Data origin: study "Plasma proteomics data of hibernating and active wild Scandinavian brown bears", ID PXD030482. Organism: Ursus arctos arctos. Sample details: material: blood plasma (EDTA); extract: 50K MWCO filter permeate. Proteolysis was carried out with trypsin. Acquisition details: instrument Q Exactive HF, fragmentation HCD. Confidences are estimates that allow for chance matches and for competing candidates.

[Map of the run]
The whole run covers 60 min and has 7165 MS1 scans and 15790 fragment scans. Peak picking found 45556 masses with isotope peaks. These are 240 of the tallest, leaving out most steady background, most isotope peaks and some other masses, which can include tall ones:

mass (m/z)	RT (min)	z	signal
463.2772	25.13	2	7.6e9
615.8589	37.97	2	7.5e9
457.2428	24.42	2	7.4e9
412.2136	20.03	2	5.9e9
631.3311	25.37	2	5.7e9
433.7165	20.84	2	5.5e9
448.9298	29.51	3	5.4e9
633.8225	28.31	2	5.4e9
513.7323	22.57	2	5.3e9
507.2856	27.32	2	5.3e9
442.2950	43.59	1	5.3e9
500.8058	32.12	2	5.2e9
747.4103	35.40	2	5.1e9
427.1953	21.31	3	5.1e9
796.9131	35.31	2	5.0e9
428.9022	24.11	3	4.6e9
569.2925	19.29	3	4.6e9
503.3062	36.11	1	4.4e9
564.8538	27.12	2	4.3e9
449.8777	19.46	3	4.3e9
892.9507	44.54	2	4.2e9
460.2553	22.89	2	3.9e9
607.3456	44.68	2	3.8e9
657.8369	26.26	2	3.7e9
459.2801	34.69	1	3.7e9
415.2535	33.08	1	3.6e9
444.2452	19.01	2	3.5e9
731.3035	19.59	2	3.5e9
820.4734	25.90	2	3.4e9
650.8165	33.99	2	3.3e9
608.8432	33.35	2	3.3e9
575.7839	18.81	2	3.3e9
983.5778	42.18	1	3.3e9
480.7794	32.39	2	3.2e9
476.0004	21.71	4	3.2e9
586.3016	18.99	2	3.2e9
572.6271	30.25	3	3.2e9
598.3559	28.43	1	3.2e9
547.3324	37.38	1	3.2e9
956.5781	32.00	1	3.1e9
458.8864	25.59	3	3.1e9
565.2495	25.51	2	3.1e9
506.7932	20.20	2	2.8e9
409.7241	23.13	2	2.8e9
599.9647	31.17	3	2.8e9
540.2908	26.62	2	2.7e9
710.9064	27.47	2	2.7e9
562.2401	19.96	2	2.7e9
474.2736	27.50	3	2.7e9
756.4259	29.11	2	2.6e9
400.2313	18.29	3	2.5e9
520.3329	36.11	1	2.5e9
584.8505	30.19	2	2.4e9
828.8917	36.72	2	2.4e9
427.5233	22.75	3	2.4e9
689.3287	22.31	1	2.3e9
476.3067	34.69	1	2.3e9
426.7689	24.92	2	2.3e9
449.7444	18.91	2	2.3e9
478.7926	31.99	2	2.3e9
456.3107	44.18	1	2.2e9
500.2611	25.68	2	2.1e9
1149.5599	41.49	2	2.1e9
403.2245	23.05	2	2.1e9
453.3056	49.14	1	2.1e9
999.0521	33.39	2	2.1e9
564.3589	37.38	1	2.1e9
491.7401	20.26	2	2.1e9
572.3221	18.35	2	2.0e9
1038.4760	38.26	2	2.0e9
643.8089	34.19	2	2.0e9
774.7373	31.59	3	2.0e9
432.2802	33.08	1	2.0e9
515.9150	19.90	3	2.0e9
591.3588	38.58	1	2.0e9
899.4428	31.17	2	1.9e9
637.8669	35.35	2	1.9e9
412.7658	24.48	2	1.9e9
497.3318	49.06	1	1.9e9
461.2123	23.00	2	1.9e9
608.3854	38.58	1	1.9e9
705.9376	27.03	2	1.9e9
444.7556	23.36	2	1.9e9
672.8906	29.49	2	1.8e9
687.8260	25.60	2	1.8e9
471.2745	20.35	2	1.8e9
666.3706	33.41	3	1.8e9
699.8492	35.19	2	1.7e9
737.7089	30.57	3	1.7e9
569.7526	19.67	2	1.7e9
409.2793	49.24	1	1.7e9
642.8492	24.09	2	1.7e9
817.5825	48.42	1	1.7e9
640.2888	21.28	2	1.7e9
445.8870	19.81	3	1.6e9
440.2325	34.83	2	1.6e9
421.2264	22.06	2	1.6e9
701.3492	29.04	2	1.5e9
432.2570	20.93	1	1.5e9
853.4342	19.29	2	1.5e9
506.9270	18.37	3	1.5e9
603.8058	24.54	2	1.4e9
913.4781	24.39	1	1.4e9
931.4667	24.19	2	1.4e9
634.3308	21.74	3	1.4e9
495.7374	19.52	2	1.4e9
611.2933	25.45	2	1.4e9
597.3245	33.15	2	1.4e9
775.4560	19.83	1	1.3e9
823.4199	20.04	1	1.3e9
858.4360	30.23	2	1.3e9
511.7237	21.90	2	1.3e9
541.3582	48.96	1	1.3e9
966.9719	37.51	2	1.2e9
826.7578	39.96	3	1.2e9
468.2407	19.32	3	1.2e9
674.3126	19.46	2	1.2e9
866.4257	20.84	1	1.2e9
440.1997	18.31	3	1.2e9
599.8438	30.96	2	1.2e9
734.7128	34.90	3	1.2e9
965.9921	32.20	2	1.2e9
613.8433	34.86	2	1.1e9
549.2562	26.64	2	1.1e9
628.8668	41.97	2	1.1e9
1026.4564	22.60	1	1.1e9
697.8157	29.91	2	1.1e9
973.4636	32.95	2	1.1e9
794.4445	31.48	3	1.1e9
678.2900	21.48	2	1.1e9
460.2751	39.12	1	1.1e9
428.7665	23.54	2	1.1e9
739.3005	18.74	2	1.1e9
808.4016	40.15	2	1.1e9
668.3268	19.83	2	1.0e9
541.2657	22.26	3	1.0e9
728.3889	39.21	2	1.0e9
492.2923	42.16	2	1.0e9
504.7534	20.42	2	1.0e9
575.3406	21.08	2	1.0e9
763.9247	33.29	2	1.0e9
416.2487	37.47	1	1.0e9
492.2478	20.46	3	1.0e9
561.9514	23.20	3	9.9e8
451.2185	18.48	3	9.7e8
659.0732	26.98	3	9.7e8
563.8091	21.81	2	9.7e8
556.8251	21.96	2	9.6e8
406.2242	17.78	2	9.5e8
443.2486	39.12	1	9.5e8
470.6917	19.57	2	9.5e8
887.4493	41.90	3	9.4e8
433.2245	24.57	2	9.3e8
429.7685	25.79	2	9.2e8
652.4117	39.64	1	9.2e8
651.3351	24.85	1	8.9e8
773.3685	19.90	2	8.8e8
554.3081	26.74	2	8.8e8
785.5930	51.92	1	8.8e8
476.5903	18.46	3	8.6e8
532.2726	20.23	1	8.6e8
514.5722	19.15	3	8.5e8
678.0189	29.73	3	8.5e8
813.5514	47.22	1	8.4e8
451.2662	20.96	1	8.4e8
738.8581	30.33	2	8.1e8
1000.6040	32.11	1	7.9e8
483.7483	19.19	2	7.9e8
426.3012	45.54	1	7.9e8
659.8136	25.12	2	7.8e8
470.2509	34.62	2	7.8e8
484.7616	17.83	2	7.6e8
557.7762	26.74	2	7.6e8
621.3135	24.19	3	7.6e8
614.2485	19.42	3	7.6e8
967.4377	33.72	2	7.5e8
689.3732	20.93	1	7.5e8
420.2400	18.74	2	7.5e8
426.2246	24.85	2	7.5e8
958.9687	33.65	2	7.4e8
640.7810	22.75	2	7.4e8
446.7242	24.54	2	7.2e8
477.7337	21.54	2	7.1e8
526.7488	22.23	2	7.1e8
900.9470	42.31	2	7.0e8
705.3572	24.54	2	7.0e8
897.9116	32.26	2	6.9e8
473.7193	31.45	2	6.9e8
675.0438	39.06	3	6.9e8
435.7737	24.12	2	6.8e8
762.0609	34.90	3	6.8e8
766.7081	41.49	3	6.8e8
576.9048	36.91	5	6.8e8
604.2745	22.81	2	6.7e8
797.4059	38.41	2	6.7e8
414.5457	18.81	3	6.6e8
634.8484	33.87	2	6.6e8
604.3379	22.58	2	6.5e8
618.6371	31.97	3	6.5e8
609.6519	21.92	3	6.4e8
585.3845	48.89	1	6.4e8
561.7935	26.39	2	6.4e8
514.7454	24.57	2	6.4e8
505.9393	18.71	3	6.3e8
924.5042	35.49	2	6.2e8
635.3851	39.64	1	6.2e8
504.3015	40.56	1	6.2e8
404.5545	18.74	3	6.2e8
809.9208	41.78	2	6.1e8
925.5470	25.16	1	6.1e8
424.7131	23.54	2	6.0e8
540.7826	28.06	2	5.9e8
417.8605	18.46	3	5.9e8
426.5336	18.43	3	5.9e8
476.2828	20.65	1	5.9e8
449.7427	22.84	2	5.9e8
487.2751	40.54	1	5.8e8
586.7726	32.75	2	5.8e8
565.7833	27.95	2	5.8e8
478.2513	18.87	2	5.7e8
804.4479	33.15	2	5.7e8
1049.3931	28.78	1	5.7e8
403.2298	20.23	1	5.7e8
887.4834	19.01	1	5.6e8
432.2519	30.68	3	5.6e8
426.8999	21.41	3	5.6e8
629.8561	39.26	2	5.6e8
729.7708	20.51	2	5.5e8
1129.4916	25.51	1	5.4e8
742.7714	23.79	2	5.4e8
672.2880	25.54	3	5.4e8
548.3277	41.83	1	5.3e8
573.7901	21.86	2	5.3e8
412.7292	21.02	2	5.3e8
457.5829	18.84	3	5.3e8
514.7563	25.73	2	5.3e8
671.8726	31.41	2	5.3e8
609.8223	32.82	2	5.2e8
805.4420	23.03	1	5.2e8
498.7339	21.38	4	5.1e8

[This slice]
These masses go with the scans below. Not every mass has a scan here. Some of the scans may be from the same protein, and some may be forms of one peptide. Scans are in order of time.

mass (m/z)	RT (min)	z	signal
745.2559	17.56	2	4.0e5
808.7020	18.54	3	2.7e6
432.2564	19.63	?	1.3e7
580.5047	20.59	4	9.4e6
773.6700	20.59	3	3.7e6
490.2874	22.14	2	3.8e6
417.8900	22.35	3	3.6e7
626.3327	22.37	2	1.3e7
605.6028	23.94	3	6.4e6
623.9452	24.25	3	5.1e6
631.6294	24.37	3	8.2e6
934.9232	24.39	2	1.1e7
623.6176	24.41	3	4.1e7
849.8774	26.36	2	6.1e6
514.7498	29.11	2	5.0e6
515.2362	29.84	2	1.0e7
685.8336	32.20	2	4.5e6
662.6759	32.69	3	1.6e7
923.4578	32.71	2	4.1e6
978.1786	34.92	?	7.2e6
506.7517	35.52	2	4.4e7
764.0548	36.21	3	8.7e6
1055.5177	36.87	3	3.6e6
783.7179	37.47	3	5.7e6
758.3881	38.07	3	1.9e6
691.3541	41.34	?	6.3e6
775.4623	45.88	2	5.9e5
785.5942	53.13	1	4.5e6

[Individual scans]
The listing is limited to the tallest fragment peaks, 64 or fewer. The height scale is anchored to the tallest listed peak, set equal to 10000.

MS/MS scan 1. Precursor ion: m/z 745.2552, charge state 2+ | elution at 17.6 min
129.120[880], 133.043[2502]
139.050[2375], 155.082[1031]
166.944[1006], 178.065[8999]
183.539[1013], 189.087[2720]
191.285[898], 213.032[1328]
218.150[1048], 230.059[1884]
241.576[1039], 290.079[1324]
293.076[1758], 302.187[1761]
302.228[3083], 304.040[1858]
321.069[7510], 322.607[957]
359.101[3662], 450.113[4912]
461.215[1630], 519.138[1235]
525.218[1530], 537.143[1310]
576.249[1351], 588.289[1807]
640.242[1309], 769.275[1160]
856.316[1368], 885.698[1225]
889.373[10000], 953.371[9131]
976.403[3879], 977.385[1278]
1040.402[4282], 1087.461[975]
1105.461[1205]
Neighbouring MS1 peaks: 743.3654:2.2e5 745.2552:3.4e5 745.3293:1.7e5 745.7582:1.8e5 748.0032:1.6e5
Call: C(+57.02)C(+57.02)ESPSEDC(+57.02)M(+15.99)AK (99%)
Assignments:
133.043  a1
218.150  y2
293.076  a2
321.069  b2
450.113  b3
461.215  y4-CH4SO
519.138  b4-H2O
525.218  y4
537.143  b4
640.242  y5
856.316  y7
889.373  y8-CH4SO
953.371  y8
976.403  y9-CH4SO
1040.402  y9

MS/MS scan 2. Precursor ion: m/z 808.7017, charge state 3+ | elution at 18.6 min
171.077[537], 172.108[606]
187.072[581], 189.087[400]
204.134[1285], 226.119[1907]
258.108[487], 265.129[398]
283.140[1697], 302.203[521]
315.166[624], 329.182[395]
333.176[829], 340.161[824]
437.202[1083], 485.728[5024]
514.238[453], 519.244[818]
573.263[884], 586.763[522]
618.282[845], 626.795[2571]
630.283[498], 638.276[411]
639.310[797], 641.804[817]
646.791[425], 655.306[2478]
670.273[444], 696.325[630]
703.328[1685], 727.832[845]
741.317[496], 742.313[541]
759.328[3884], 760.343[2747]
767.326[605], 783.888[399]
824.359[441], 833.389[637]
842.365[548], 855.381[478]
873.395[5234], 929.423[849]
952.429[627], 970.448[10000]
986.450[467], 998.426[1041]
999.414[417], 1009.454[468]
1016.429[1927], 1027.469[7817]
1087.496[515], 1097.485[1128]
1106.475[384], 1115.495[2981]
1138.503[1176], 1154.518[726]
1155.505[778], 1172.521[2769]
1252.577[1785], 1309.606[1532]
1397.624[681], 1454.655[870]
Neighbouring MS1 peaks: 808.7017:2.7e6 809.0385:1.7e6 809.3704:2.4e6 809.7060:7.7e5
Call: GESGNKGEP(+15.99)GSVGPQGPP(+15.99)GPSGEEGK (70%)
Assignments:
171.077  P(+15.99)G internal
187.072  b2
204.134  y2
226.119  PQ internal
258.108  P(+15.99)GS internal
283.140  GPQ internal
315.166  y3-H2O
333.176  y3
340.161  GPQG internal
437.202  y9++
485.728  y10++
514.238  y11++
519.244  y5
573.263  b6
586.763  b13++
618.282  y13-NH3++
626.795  y13++
630.283  b7
646.791  y14-NH3++
655.306  y14++
696.325  y15-NH3++
703.328  y7
727.832  b16++
741.317  b8-H2O
759.328  b8
760.343  y8
824.359  b18-NH3++
833.389  y18++
855.381  y9-H2O
873.395  y9
952.429  y10-H2O
970.448  y10
998.426  b11-H2O
1009.454  y11-H2O
1016.429  b11
1027.469  y11
1087.496  a12
1097.485  b12-H2O
1115.495  b12
1138.503  y12-NH3
1154.518  b13-H2O
1172.521  b13
1252.577  y13
1309.606  y14
1397.624  b15
1454.655  b16

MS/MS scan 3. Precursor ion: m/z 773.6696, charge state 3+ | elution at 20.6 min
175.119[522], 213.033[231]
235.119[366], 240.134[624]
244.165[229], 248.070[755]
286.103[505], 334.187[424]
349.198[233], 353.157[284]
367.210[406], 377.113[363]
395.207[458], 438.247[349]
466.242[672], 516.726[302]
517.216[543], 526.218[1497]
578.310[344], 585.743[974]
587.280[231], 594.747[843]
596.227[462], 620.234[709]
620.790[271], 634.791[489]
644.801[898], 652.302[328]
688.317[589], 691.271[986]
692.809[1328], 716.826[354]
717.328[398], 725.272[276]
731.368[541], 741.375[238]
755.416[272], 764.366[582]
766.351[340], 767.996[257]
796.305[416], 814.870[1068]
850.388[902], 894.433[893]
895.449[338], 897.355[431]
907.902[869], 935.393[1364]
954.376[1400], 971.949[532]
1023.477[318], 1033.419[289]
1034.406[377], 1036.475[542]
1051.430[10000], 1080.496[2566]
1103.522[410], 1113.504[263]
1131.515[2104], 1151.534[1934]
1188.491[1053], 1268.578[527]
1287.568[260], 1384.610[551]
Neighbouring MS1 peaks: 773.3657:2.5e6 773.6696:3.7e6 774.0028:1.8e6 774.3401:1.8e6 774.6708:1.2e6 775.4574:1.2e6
Call: SC(+57.02)EKDAPFPVHPGTAEC(+57.02)C(+57.02)TR (99%)
Assignments:
175.119  y1
235.119  HP internal
248.070  b2
334.187  PVH internal
377.113  b3
516.726  b9++
517.216  y9-H2O++
526.218  y9++
578.310  PFPVH internal
585.743  y10-H2O++
594.747  y10++
596.227  y4
620.234  b5
634.791  b11++
691.271  b6
692.809  y12++
725.272  y5
767.996  precursor-NH3+++
796.305  y6
814.870  y14++
850.388  y15++
897.355  y7
907.902  y16++
935.393  b8
954.376  y8
971.949  y17++
1033.419  y9-H2O
1034.406  y9-NH3
1036.475  y18++
1051.430  y9
1103.522  a10
1113.504  b10-H2O
1131.515  b10
1188.491  y10
1268.578  b11
1287.568  y11
1384.610  y12
Looks chimeric with: IGSHAGEYGGEALER/2 at m/z 773.37, with b4 395.207, b5 466.242, b7 652.302, y7 731.368, y8 894.433, y9 1023.477, y10 1080.496, y11 1151.534

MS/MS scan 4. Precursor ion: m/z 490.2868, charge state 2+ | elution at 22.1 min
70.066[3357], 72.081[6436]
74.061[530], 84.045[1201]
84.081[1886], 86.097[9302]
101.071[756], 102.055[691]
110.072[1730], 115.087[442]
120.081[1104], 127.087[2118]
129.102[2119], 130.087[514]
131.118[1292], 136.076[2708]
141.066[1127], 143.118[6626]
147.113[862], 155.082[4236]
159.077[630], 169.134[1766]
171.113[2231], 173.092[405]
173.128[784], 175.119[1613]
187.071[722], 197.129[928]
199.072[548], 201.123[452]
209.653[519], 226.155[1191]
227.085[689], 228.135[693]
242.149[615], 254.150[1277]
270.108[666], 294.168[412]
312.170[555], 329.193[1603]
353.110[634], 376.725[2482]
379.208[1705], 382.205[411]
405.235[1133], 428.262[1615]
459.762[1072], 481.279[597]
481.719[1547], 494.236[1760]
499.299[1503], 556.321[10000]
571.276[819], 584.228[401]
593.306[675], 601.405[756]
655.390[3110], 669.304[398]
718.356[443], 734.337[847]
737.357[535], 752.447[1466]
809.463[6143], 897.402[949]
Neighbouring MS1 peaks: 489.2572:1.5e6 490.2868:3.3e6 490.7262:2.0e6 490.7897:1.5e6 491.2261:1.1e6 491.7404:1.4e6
Call: AVGPVGAVGPR (99%)
Assignments:
70.066  Imm-P
72.081  Imm-V
127.087  GP-CO internal
143.118  a2
155.082  GP internal
169.134  PV-CO internal
171.113  b2
175.119  y1
197.129  PV internal
228.135  b3
254.150  VGP internal
312.170  y3-NH3
329.193  y3
376.725  y8++
405.235  y9++
428.262  y4
481.279  b6
499.299  y5
556.321  y6
655.390  y7
752.447  y8
809.463  y9

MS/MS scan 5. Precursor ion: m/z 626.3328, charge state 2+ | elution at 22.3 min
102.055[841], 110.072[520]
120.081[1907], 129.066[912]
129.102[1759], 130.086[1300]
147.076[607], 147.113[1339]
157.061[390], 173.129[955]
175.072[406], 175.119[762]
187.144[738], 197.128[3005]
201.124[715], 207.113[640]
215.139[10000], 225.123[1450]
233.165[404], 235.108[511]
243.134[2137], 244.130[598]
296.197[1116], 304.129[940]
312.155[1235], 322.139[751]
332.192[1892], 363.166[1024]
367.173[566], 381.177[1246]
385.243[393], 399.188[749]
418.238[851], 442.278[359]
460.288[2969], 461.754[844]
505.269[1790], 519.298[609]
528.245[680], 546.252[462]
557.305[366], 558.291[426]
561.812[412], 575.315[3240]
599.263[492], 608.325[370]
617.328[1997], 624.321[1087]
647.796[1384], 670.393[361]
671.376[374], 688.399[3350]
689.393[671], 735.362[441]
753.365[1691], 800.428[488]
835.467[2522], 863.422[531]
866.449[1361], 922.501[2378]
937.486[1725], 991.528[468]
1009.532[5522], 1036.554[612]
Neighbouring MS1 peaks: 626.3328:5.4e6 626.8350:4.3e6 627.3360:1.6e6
Call: ELSSFIDKGQK (99%)
Assignments:
102.055  a1
120.081  Imm-F
129.102  y1-H2O
130.086  y1-NH3
147.076  SS-CO internal
147.113  y1
157.061  SS-H2O internal
173.129  LS-CO internal
175.072  SS internal
201.124  LS internal
207.113  SF-CO internal
215.139  a2
225.123  b2-H2O
235.108  SF internal
243.134  b2
244.130  DK internal
304.129  SSF-H2O internal
312.155  b3-H2O
322.139  SSF internal
332.192  y3
399.188  b4-H2O
418.238  y7++
442.278  y4-H2O
460.288  y4
461.754  y8++
505.269  y9++
546.252  b5-H2O
557.305  y5-H2O
558.291  y5-NH3
561.812  y10++
575.315  y5
617.328  precursor-H2O++
670.393  y6-H2O
671.376  y6-NH3
688.399  y6
835.467  y7
922.501  y8
991.528  y9-H2O
1009.532  y9

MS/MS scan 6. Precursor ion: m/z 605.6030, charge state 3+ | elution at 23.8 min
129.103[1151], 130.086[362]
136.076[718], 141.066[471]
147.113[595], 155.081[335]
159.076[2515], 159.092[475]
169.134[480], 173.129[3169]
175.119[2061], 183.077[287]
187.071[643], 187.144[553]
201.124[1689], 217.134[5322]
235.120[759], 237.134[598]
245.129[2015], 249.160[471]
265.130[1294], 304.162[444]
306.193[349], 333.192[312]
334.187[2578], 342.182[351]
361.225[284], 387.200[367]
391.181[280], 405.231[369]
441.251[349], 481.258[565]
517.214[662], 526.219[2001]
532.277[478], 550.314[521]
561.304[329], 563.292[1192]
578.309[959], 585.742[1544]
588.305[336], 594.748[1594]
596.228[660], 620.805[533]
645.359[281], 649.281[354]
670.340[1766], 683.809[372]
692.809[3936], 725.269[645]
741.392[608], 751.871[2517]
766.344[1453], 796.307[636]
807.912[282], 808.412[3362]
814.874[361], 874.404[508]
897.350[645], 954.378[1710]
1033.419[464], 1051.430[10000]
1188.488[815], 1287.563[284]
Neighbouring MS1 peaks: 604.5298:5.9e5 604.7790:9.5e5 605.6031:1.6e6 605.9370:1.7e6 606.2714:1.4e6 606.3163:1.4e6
Against scan 3, the neutral mass is about 504.20 Da lighter. The peaks in common include scan 3's y8, y9, y9++, y10, y10++, y11, y12++ and y14++. Moved by the same mass: scan 3's b6 to 187.071 (b2 here).
Call: DAPFPVHPGTAEC(+57.02)C(+57.02)TR (99%)
Assignments:
155.081  PG internal
159.076  a2
175.119  y1
187.071  b2
217.134  PF-CO internal
235.120  HP internal
237.134  VH internal
245.129  PF internal
334.187  PVH internal
342.182  PFP internal
441.251  PFPV internal
481.258  FPVH internal
517.214  y9-H2O++
526.219  y9++
578.309  PFPVH internal
585.742  y10-H2O++
594.748  y10++
596.228  y4
683.809  y12-H2O++
692.809  y12++
725.269  y5
766.344  y13++
796.307  y6
814.874  y14++
897.350  y7
954.378  y8
1033.419  y9-H2O
1051.430  y9
1188.488  y10
1287.563  y11

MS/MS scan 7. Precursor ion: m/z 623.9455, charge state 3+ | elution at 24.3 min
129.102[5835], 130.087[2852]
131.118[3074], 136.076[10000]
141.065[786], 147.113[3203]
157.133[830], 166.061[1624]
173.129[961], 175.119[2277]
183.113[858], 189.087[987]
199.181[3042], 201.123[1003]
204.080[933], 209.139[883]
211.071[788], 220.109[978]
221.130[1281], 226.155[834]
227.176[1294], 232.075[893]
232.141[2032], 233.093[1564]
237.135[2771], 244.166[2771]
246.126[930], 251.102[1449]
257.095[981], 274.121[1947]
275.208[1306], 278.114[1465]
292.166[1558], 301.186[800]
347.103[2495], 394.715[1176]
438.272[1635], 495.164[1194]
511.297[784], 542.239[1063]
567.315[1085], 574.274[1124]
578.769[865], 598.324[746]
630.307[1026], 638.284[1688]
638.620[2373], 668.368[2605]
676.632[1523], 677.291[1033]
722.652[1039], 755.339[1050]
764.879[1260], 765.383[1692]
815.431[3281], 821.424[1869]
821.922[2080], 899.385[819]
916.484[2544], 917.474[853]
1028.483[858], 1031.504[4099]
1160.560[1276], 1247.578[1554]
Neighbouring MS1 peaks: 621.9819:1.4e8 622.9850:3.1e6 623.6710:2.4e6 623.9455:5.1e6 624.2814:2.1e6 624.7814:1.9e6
Call: LC(+57.02)ADYSEN(+0.98)TFTEYKK (98%)
Assignments:
129.102  y1-H2O
130.087  y1-NH3
136.076  Imm-Y
147.113  y1
246.126  a2
274.121  b2
275.208  y2
347.103  C(+57.02)AD internal
438.272  y3
567.315  y4
668.368  y5
815.431  y6
916.484  y7
1031.504  y8
1160.560  y9
1247.578  y10

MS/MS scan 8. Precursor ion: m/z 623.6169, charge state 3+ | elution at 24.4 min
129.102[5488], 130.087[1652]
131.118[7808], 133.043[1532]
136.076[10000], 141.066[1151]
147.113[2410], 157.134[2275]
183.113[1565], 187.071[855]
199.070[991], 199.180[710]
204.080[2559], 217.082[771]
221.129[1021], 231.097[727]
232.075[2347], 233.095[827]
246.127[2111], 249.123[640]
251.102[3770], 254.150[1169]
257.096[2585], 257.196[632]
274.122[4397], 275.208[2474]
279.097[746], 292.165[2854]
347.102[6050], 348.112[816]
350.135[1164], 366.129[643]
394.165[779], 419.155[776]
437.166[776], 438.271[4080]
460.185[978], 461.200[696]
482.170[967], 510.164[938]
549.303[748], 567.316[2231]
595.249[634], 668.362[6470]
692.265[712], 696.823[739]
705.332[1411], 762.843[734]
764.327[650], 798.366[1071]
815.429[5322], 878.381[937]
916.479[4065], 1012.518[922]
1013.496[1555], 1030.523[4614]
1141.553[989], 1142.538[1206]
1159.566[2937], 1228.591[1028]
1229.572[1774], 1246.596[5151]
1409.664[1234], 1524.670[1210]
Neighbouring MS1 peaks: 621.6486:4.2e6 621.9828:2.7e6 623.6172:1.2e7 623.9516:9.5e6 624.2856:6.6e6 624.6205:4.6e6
Compared with scan 7, the neutral mass is about 0.99 Da lighter. Shared peaks include that scan's b2, y1, y2, y3, y4, y5, y6 and y7. Moved by the same mass: that scan's y8 to 1030.523, y9 to 1159.566, y10 to 1246.596.
Call: LC(+57.02)ADYSENTFTEYKK (99%)
Assignments:
129.102  y1-H2O
130.087  y1-NH3
133.043  Imm-C(cam)
136.076  Imm-Y
147.113  y1
187.071  AD internal
199.070  SE-H2O internal
204.080  C(+57.02)A-CO internal
217.082  SE internal
221.129  TF-CO internal
231.097  TE internal
232.075  C(+57.02)A internal
246.127  a2
249.123  TF internal
251.102  YS internal
257.196  y2-H2O
274.122  b2
275.208  y2
279.097  DY internal
292.165  YK internal
347.102  C(+57.02)AD internal
350.135  ADY internal
366.129  DYS internal
437.166  ADYS internal
438.271  y3
460.185  b4
510.164  C(+57.02)ADY internal
549.303  y4-H2O
567.316  y4
668.362  y5
692.265  b6-H2O
696.823  y11-NH3++
705.332  y11++
762.843  y12++
798.366  y13++
815.429  y6
878.381  y14++
916.479  y7
1012.518  y8-H2O
1013.496  y8-NH3
1030.523  y8
1141.553  y9-H2O
1142.538  y9-NH3
1159.566  y9
1228.591  y10-H2O
1229.572  y10-NH3
1246.596  y10
1409.664  y11

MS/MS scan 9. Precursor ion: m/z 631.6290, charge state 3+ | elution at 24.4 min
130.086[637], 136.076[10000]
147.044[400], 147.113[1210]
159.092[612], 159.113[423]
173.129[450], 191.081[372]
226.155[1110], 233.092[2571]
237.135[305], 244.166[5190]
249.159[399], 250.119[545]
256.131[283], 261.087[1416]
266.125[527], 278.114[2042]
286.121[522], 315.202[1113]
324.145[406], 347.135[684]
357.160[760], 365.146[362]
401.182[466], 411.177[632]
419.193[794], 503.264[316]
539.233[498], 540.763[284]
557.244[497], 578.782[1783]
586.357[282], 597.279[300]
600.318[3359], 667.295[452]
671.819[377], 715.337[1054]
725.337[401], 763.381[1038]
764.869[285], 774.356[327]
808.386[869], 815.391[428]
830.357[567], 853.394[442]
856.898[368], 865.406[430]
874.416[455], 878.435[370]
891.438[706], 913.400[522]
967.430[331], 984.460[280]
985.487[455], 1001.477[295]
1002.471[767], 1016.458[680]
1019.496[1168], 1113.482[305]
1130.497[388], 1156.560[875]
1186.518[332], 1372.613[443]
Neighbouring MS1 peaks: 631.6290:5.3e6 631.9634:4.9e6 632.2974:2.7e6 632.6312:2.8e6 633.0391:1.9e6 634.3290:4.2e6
Call: YNSVSWHQQYPGMAPK (75%)
Assignments:
130.086  y1-NH3
136.076  Imm-Y
147.113  y1
159.092  Imm-W
226.155  y2-H2O
244.166  y2
250.119  a2
261.087  b2-NH3
266.125  HQ internal
278.114  b2
286.121  PGM internal
315.202  y3
324.145  WH internal
347.135  b3-H2O
357.160  PGMA internal
365.146  b3
411.177  SWH internal
503.264  y5
539.233  SWHQ internal
557.244  b9-NH3++
578.782  y10++
600.318  y6
671.819  y11++
715.337  y12++
763.381  y7
764.869  y13++
808.386  y14++
856.898  y15-NH3++
865.406  y15++
874.416  y8-NH3
891.438  y8
1002.471  y9-NH3
1019.496  y9
1113.482  b9-NH3
1130.497  b9
1156.560  y10
1372.613  b11-H2O

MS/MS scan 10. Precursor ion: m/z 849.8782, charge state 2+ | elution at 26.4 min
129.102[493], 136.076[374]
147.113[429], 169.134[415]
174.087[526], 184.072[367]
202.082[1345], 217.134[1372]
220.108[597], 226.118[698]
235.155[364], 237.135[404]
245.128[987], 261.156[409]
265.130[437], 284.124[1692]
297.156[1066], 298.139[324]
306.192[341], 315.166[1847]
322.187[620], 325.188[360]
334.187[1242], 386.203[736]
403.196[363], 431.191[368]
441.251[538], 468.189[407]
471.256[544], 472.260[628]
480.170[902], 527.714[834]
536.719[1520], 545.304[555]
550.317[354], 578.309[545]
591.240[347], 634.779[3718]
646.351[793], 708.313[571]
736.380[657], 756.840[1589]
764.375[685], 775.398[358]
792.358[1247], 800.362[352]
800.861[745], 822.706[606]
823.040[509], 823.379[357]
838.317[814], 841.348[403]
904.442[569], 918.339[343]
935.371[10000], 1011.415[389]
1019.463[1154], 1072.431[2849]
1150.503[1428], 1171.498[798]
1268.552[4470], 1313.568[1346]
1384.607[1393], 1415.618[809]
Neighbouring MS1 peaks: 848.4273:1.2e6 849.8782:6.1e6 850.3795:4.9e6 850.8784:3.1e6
Call: NSIAYMDEETGNLNK (90%)
Assignments:
129.102  y1-H2O
136.076  Imm-Y
147.113  y1
174.087  a2
184.072  b2-H2O
202.082  b2
261.156  y2
297.156  b3-H2O
298.139  b3-NH3
315.166  b3
386.203  b4
471.256  y4-NH3
545.304  y5
646.351  y6
775.398  y7
904.442  y8
1019.463  y9
1150.503  y10
1313.568  y11
1384.607  y12

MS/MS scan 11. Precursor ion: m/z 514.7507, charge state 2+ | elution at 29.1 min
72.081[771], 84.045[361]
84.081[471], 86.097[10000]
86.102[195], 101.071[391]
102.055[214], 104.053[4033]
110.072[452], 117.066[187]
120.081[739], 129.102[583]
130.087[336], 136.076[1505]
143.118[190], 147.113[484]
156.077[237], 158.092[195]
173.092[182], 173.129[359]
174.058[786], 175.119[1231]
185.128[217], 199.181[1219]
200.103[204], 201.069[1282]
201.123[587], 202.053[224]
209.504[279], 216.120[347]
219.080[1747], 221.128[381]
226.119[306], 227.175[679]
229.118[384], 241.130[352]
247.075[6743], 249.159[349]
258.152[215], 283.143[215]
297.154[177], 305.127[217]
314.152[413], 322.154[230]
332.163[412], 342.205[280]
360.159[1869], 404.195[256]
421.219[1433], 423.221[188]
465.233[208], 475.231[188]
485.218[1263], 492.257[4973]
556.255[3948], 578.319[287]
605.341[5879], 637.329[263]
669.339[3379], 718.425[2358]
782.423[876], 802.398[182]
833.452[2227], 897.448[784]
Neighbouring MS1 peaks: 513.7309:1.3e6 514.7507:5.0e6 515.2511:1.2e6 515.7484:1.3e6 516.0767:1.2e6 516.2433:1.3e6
Call: MDILAYM(+15.99)R (99%)
Assignments:
86.097  Imm-L/I
104.053  Imm-M
136.076  Imm-Y
158.092  y1-NH3
175.119  y1
185.128  LA internal
199.181  IL-CO internal
201.123  DI-CO internal
219.080  a2
227.175  IL internal
229.118  DI internal
247.075  b2
305.127  y2-NH3
322.154  y2
332.163  a3
342.205  DIL internal
360.159  b3
421.219  y3-CH4SO
485.218  y3
492.257  y4-CH4SO
556.255  y4
605.341  y5-CH4SO
669.339  y5
718.425  y6-CH4SO
782.423  y6
833.452  y7-CH4SO
897.448  y7

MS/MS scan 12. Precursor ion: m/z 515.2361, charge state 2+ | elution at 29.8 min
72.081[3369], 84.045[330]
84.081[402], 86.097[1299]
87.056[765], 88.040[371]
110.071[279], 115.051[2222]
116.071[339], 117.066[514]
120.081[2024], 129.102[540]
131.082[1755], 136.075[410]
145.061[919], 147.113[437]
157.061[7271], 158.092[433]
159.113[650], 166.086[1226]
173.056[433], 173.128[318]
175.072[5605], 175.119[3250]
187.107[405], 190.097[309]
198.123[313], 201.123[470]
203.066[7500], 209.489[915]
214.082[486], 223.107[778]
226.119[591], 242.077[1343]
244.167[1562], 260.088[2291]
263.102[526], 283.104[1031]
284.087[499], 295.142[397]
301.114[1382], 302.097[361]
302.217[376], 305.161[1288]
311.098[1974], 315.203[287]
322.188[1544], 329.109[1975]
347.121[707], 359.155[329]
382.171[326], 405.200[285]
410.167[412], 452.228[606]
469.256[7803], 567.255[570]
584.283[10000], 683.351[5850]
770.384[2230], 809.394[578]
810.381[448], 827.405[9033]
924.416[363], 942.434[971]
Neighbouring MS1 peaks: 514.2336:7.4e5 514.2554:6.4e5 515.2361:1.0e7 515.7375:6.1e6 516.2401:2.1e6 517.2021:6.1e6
Call: SDGSVDFFR (99%)
Assignments:
72.081  Imm-V
88.040  Imm-D
117.066  GS-CO internal
120.081  Imm-F
145.061  GS internal
158.092  y1-NH3
159.113  SV-CO internal
173.056  DG internal
175.072  a2
175.119  y1
187.107  SV internal
203.066  b2
242.077  b3-H2O
260.088  b3
263.102  DF internal
295.142  FF internal
305.161  y2-NH3
322.188  y2
329.109  b4-H2O
347.121  b4
359.155  DGSV internal
405.200  y7-H2O++
452.228  y3-NH3
469.256  y3
567.255  y4-NH3
584.283  y4
683.351  y5
770.384  y6
809.394  y7-H2O
810.381  y7-NH3
827.405  y7
924.416  y8-H2O
942.434  y8

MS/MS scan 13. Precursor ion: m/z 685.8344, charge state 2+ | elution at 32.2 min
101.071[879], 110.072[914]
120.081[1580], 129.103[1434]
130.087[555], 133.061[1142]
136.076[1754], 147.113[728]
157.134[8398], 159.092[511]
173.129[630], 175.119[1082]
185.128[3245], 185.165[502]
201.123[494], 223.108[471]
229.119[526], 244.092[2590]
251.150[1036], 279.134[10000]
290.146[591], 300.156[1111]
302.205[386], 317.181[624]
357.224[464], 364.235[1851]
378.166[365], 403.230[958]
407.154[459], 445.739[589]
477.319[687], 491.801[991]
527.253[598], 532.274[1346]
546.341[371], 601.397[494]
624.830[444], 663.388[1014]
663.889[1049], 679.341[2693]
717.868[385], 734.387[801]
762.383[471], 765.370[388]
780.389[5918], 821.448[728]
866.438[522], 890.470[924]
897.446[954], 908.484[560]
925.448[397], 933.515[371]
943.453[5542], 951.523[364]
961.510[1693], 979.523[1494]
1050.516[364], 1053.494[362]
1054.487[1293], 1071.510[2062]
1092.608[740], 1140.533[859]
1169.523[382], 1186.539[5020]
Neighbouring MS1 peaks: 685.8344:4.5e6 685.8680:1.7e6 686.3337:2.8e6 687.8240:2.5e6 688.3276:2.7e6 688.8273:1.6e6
Call: AIDQYTFELS(+27.99)R (90%)
Assignments:
101.071  Imm-Q
120.081  Imm-F
136.076  Imm-Y
157.134  a2
175.119  y1
185.128  b2
201.123  ID-CO internal
229.119  ID internal
244.092  DQ internal
290.146  y2
300.156  b3
378.166  TFE internal
403.230  y3
407.154  DQY internal
527.253  y8-H2O++
532.274  y4
679.341  y5
762.383  y6-H2O
780.389  y6
925.448  y7-H2O
943.453  y7
1053.494  y8-H2O
1054.487  y8-NH3
1071.510  y8
1186.539  y9

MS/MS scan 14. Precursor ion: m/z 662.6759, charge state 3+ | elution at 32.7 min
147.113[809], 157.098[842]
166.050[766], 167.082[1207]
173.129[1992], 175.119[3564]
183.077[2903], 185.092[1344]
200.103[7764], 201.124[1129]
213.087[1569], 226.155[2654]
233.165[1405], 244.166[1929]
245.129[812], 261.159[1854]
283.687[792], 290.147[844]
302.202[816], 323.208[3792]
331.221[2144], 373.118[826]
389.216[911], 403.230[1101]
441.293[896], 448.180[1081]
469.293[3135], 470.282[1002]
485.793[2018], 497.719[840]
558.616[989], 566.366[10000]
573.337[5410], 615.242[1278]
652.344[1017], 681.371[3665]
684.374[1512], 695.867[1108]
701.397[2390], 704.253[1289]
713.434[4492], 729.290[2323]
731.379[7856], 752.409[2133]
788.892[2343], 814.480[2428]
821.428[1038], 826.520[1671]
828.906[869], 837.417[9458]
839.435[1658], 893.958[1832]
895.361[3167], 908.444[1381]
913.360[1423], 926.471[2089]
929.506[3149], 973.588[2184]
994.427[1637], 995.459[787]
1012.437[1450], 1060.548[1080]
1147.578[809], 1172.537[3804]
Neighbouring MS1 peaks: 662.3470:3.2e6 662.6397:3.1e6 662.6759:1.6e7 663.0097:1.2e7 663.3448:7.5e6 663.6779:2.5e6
Call: AQLPDASSMDLQGLIDRR (99%)
Assignments:
175.119  y1
183.077  b2-NH3
200.103  b2
331.221  y2
485.793  y8++
558.616  y15+++
652.344  y11++
731.379  y13++
788.892  y14++
828.906  y15-NH3++
837.417  y15++
893.958  y16++

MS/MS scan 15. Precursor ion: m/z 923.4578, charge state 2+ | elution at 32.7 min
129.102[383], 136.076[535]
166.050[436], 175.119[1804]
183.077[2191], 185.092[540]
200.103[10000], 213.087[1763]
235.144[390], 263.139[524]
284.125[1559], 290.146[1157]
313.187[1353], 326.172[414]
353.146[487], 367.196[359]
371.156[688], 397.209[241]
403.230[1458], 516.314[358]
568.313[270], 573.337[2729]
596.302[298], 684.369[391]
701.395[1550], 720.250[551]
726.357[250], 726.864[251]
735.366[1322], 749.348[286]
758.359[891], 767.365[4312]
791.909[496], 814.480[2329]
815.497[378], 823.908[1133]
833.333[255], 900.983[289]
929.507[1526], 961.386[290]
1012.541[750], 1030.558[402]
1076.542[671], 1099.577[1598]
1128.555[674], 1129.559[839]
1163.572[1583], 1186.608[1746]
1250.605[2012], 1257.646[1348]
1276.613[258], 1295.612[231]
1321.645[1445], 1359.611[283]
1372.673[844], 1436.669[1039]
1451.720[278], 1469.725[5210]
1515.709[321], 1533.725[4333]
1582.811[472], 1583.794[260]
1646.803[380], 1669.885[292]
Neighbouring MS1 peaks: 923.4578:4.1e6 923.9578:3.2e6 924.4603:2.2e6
Relative to scan 14, this peptide measures about 140.10 Da lighter. Recurring here: scan 14's b2 and y1. Shifted by that mass, divided by the ion's charge: that scan's y15++ to 767.365 (y14++ here), y16++ to 823.908 (y15++ here).
Call: AQLPDASSM(+15.99)DLQGLIDR (99%)
Assignments:
175.119  y1
183.077  b2-NH3
185.092  PD-CO internal
200.103  b2
213.087  PD internal
284.125  PDA internal
290.146  y2
313.187  b3
326.172  LPD internal
371.156  PDAS internal
397.209  LPDA internal
403.230  y3
516.314  y4
568.313  a6
573.337  y5
596.302  b6
684.369  y6-NH3
701.395  y6
735.366  y14-CH4SO++
758.359  y14-H2O++
767.365  y14++
791.909  y15-CH4SO++
814.480  y7
823.908  y15++
929.507  y8
1012.541  y9-CH4SO
1076.542  y9
1099.577  y10-CH4SO
1163.572  y10
1186.608  y11-CH4SO
1250.605  y11
1257.646  y12-CH4SO
1321.645  y12
1372.673  y13-CH4SO
1436.669  y13
1469.725  y14-CH4SO
1515.709  y14-H2O
1533.725  y14
1582.811  y15-CH4SO
1646.803  y15

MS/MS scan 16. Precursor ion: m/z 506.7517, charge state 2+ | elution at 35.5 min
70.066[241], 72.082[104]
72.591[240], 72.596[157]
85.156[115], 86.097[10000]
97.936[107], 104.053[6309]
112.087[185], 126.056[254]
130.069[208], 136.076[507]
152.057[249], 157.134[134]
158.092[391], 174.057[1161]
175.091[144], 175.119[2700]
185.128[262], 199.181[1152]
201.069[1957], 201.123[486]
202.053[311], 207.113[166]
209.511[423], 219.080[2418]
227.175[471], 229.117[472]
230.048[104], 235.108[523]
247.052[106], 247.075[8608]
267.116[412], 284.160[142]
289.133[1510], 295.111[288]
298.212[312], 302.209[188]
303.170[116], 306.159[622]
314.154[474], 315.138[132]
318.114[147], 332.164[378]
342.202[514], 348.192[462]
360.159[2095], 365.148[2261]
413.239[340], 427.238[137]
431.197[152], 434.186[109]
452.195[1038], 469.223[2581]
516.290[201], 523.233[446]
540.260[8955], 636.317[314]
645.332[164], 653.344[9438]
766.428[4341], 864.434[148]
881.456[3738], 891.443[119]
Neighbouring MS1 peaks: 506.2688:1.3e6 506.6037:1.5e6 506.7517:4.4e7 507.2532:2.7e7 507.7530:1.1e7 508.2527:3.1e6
Against scan 11, this peptide measures about 16.00 Da lighter. The peaks in common include that scan's b2, b3 and y1. Shifted by that mass: scan 11's y2 to 306.159, y3 to 469.223, y4 to 540.260, y5 to 653.344, y6 to 766.428.
Call: MDILAYMR (99%)
Assignments:
86.097  Imm-L/I
104.053  Imm-M
112.087  Imm-R-NH3
136.076  Imm-Y
157.134  LA-CO internal
158.092  y1-NH3
175.119  y1
185.128  LA internal
199.181  IL-CO internal
201.123  DI-CO internal
207.113  AY-CO internal
219.080  a2
227.175  IL internal
229.117  DI internal
235.108  AY internal
247.075  b2
267.116  YM-CO internal
289.133  y2-NH3
295.111  YM internal
298.212  ILA internal
306.159  y2
332.164  a3
342.202  DIL internal
348.192  LAY internal
360.159  b3
413.239  DILA internal
452.195  y3-NH3
469.223  y3
523.233  y4-NH3
540.260  y4
636.317  y5-NH3
653.344  y5
766.428  y6
864.434  y7-NH3
881.456  y7

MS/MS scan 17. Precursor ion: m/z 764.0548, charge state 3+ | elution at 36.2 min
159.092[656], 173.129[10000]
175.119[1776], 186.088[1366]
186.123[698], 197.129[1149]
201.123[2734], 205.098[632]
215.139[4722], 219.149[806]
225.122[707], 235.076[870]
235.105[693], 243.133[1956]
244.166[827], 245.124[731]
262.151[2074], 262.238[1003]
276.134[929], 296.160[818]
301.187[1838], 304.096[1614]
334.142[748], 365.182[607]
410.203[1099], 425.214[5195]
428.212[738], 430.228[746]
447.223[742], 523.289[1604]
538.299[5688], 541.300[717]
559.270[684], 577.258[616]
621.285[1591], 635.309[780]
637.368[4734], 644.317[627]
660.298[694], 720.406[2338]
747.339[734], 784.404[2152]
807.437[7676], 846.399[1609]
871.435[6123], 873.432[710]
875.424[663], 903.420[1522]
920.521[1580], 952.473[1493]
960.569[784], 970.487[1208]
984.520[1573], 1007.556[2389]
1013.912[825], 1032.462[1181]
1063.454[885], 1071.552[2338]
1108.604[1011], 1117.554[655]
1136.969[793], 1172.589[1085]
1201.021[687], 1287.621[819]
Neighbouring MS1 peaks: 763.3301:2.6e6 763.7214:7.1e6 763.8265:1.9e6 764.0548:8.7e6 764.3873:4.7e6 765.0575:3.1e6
Call: ELANLGKEDFTSLSM(+15.99)VLYSR as its M+1 isotope (99%)
Assignments:
173.129  SL-CO internal
175.119  y1
186.088  AN internal
186.123  GK internal
201.123  SL internal
215.139  a2
225.122  b2-H2O
235.076  SM(+15.99) internal
243.133  b2
245.124  y2-NH3
262.151  y2
296.160  b3-H2O
334.142  SM(+15.99)V internal
410.203  b4-H2O
425.214  y3
428.212  b4
523.289  b5-H2O
538.299  y4
541.300  b5
637.368  y5
644.317  b12-H2O++
720.406  y6-CH4SO
784.404  y6
807.437  y7-CH4SO
871.435  y7
920.521  y8-CH4SO
952.473  b9-H2O
970.487  b9
984.520  y8
1007.556  y9-CH4SO
1071.552  y9
1108.604  y10-CH4SO
1117.554  b10
1172.589  y10
1287.621  b12-H2O

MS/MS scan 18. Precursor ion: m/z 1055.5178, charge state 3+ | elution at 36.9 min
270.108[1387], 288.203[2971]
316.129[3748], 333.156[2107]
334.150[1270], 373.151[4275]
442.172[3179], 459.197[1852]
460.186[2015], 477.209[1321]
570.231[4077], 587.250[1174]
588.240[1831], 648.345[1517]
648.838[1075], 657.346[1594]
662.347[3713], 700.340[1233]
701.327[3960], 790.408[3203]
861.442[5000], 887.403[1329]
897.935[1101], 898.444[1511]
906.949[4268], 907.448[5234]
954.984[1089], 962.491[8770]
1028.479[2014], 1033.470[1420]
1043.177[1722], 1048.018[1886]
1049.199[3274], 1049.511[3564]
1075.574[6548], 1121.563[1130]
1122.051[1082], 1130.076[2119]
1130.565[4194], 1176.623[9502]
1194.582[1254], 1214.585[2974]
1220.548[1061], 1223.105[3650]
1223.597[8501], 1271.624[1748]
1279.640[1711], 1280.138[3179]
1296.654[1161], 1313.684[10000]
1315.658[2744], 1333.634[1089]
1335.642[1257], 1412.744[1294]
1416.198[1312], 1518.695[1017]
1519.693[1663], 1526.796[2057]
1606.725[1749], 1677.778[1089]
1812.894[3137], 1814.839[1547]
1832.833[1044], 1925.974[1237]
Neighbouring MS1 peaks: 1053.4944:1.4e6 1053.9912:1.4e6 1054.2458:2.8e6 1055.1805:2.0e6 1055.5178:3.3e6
Call: QGFGSQLGEFWLGNDNVHTLTAQGTSELR as its M+2 isotope (99%)
Assignments:
288.203  y2
316.129  b3-NH3
333.156  b3
373.151  b4-NH3
459.197  b5-H2O
460.186  b5-NH3
477.209  b5
588.240  b6-NH3
648.345  y12-H2O++
648.838  y12-NH3++
657.346  y12++
662.347  y6
700.340  b7-H2O
701.327  b7-NH3
790.408  y7
861.442  y8
897.935  y17-H2O++
898.444  y17-NH3++
906.949  y17++
907.448  y17++ isotope
954.984  y18-NH3++
962.491  y9
1033.470  b10-H2O
1048.018  y19-NH3++
1075.574  y10
1121.563  y20-NH3++
1130.076  y20++
1176.623  y11
1194.582  y21++
1214.585  y22-NH3++
1220.548  b11-NH3
1223.105  y22++
1223.597  y22++ isotope
1279.640  y23++
1280.138  y23++ isotope
1296.654  y12-NH3
1313.684  y12
1333.634  b12-NH3
1412.744  y13
1526.796  y14
1812.894  y17
1832.833  b17-NH3
1925.974  y18

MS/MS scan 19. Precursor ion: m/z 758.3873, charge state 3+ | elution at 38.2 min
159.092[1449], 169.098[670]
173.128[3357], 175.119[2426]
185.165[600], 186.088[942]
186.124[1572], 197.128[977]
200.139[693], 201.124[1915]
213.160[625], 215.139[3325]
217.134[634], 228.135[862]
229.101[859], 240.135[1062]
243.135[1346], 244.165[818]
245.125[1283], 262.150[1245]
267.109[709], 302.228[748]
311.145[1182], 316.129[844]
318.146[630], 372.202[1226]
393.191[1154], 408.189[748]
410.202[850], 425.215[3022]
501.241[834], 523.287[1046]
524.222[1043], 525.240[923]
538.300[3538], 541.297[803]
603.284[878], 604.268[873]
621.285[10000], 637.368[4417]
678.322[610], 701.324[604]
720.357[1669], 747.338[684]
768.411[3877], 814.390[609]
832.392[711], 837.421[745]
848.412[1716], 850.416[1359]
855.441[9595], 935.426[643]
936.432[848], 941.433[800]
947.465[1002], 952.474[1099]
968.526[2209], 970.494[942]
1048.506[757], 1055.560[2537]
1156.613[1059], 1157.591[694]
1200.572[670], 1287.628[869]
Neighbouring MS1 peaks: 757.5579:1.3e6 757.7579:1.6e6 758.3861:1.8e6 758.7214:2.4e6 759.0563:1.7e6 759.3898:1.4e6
Call: ELANLGKEDFTSLSMVLYSR (99%)
Assignments:
173.128  SL-CO internal
175.119  y1
185.165  VL-CO internal
186.088  AN internal
186.124  GK internal
200.139  NL-CO internal
201.124  SL internal
213.160  VL internal
215.139  a2
228.135  NL internal
243.135  b2
245.125  y2-NH3
262.150  y2
318.146  SMV internal
408.189  y3-NH3
410.202  b4-H2O
425.215  y3
523.287  b5-H2O
538.300  y4
541.297  b5
637.368  y5
768.411  y6
837.421  y7-H2O
952.474  b9-H2O
968.526  y8
970.494  b9
1055.560  y9
1156.613  y10
1287.628  b12-H2O

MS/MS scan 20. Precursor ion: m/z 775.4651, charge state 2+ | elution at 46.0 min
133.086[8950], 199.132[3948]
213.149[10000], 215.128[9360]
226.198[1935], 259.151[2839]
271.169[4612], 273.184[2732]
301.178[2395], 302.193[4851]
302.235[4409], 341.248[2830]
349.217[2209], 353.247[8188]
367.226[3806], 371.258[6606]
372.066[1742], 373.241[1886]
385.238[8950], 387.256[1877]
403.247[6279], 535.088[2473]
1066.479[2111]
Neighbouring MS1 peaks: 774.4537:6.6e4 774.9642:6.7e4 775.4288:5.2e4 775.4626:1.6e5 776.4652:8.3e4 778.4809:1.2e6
Call: TVALLPRPWEVIR (30%)
Assignments:
385.238  b4

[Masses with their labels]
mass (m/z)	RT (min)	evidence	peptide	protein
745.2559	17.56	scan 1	C(+57.02)C(+57.02)ESPSEDC(+57.02)M(+15.99)AK	Vitamin D-binding protein (A0A452TH18)
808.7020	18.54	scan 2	GESGNKGEP(+15.99)GSVGPQGPP(+15.99)GPSGEEGK (uncertain)	COL1A2, if the peptide is right
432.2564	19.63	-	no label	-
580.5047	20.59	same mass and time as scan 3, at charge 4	SC(+57.02)EKDAPFPVHPGTAEC(+57.02)C(+57.02)TR	Vitamin D-binding protein (A0A452TH18)
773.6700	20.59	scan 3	SC(+57.02)EKDAPFPVHPGTAEC(+57.02)C(+57.02)TR	Vitamin D-binding protein (A0A452TH18)
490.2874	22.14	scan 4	AVGPVGAVGPR	COL1A2
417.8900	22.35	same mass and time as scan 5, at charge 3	ELSSFIDKGQK	Vitamin D-binding protein (A0A452TH18)
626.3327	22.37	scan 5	ELSSFIDKGQK	Vitamin D-binding protein (A0A452TH18)
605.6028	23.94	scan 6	DAPFPVHPGTAEC(+57.02)C(+57.02)TR	Vitamin D-binding protein (A0A452TH18)
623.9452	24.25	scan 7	LC(+57.02)ADYSEN(+0.98)TFTEYKK	Vitamin D-binding protein (A0A452TH18)
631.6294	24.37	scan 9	YNSVSWHQQYPGMAPK (uncertain)	-
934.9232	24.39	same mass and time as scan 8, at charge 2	LC(+57.02)ADYSENTFTEYKK	Vitamin D-binding protein (A0A452TH18)
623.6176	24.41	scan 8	LC(+57.02)ADYSENTFTEYKK	Vitamin D-binding protein (A0A452TH18)
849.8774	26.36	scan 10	NSIAYMDEETGNLNK	COL1A2
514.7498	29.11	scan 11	MDILAYM(+15.99)R	GPX3
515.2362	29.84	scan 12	SDGSVDFFR	Ficolin-1-like (A0A8M1FYK6)
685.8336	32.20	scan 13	AIDQYTFELS(+27.99)R	Vitamin D-binding protein (A0A452TH18)
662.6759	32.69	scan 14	AQLPDASSMDLQGLIDRR	Vitamin D-binding protein (A0A452TH18)
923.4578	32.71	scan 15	AQLPDASSM(+15.99)DLQGLIDR	Vitamin D-binding protein (A0A452TH18)
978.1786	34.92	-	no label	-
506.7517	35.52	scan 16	MDILAYMR	GPX3
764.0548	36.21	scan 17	ELANLGKEDFTSLSM(+15.99)VLYSR as its M+1 isotope	Vitamin D-binding protein (A0A452TH18)
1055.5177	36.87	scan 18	QGFGSQLGEFWLGNDNVHTLTAQGTSELR as its M+2 isotope	Ficolin-1-like (A0A8M1FYK6)
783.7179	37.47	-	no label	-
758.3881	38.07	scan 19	ELANLGKEDFTSLSMVLYSR	Vitamin D-binding protein (A0A452TH18)
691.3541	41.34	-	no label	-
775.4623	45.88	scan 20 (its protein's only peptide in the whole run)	TVALLPRPWEVIR (only a guess)	QSOX2, if the peptide is right (rests on one peptide)
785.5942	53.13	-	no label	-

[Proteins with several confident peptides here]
- Scans 1, 3, 5, 6, 7, 8, 13, 14, 15, 17 and 19: 9 peptides of Vitamin D-binding protein (GC, A0A452TH18, Ursus maritimus). These scans cover residues 118-137, 182-201, 352-363, 429-439, 482-507 and 515-532 of its 561 residues.
- Scans 4 and 10: 2 peptides of Collagen alpha-2(I) chain (COL1A2, A0A384BPF6, Ursus maritimus). These scans cover residues 987-997 and 1275-1289 of its 1367 residues. Scan 2 may belong here too.
- Scans 12 and 18: 2 peptides of Ficolin-1-like (LOC103679946, A0A8M1FYK6, Ursus maritimus). These scans cover residues 132-140 and 147-175 of its 296 residues.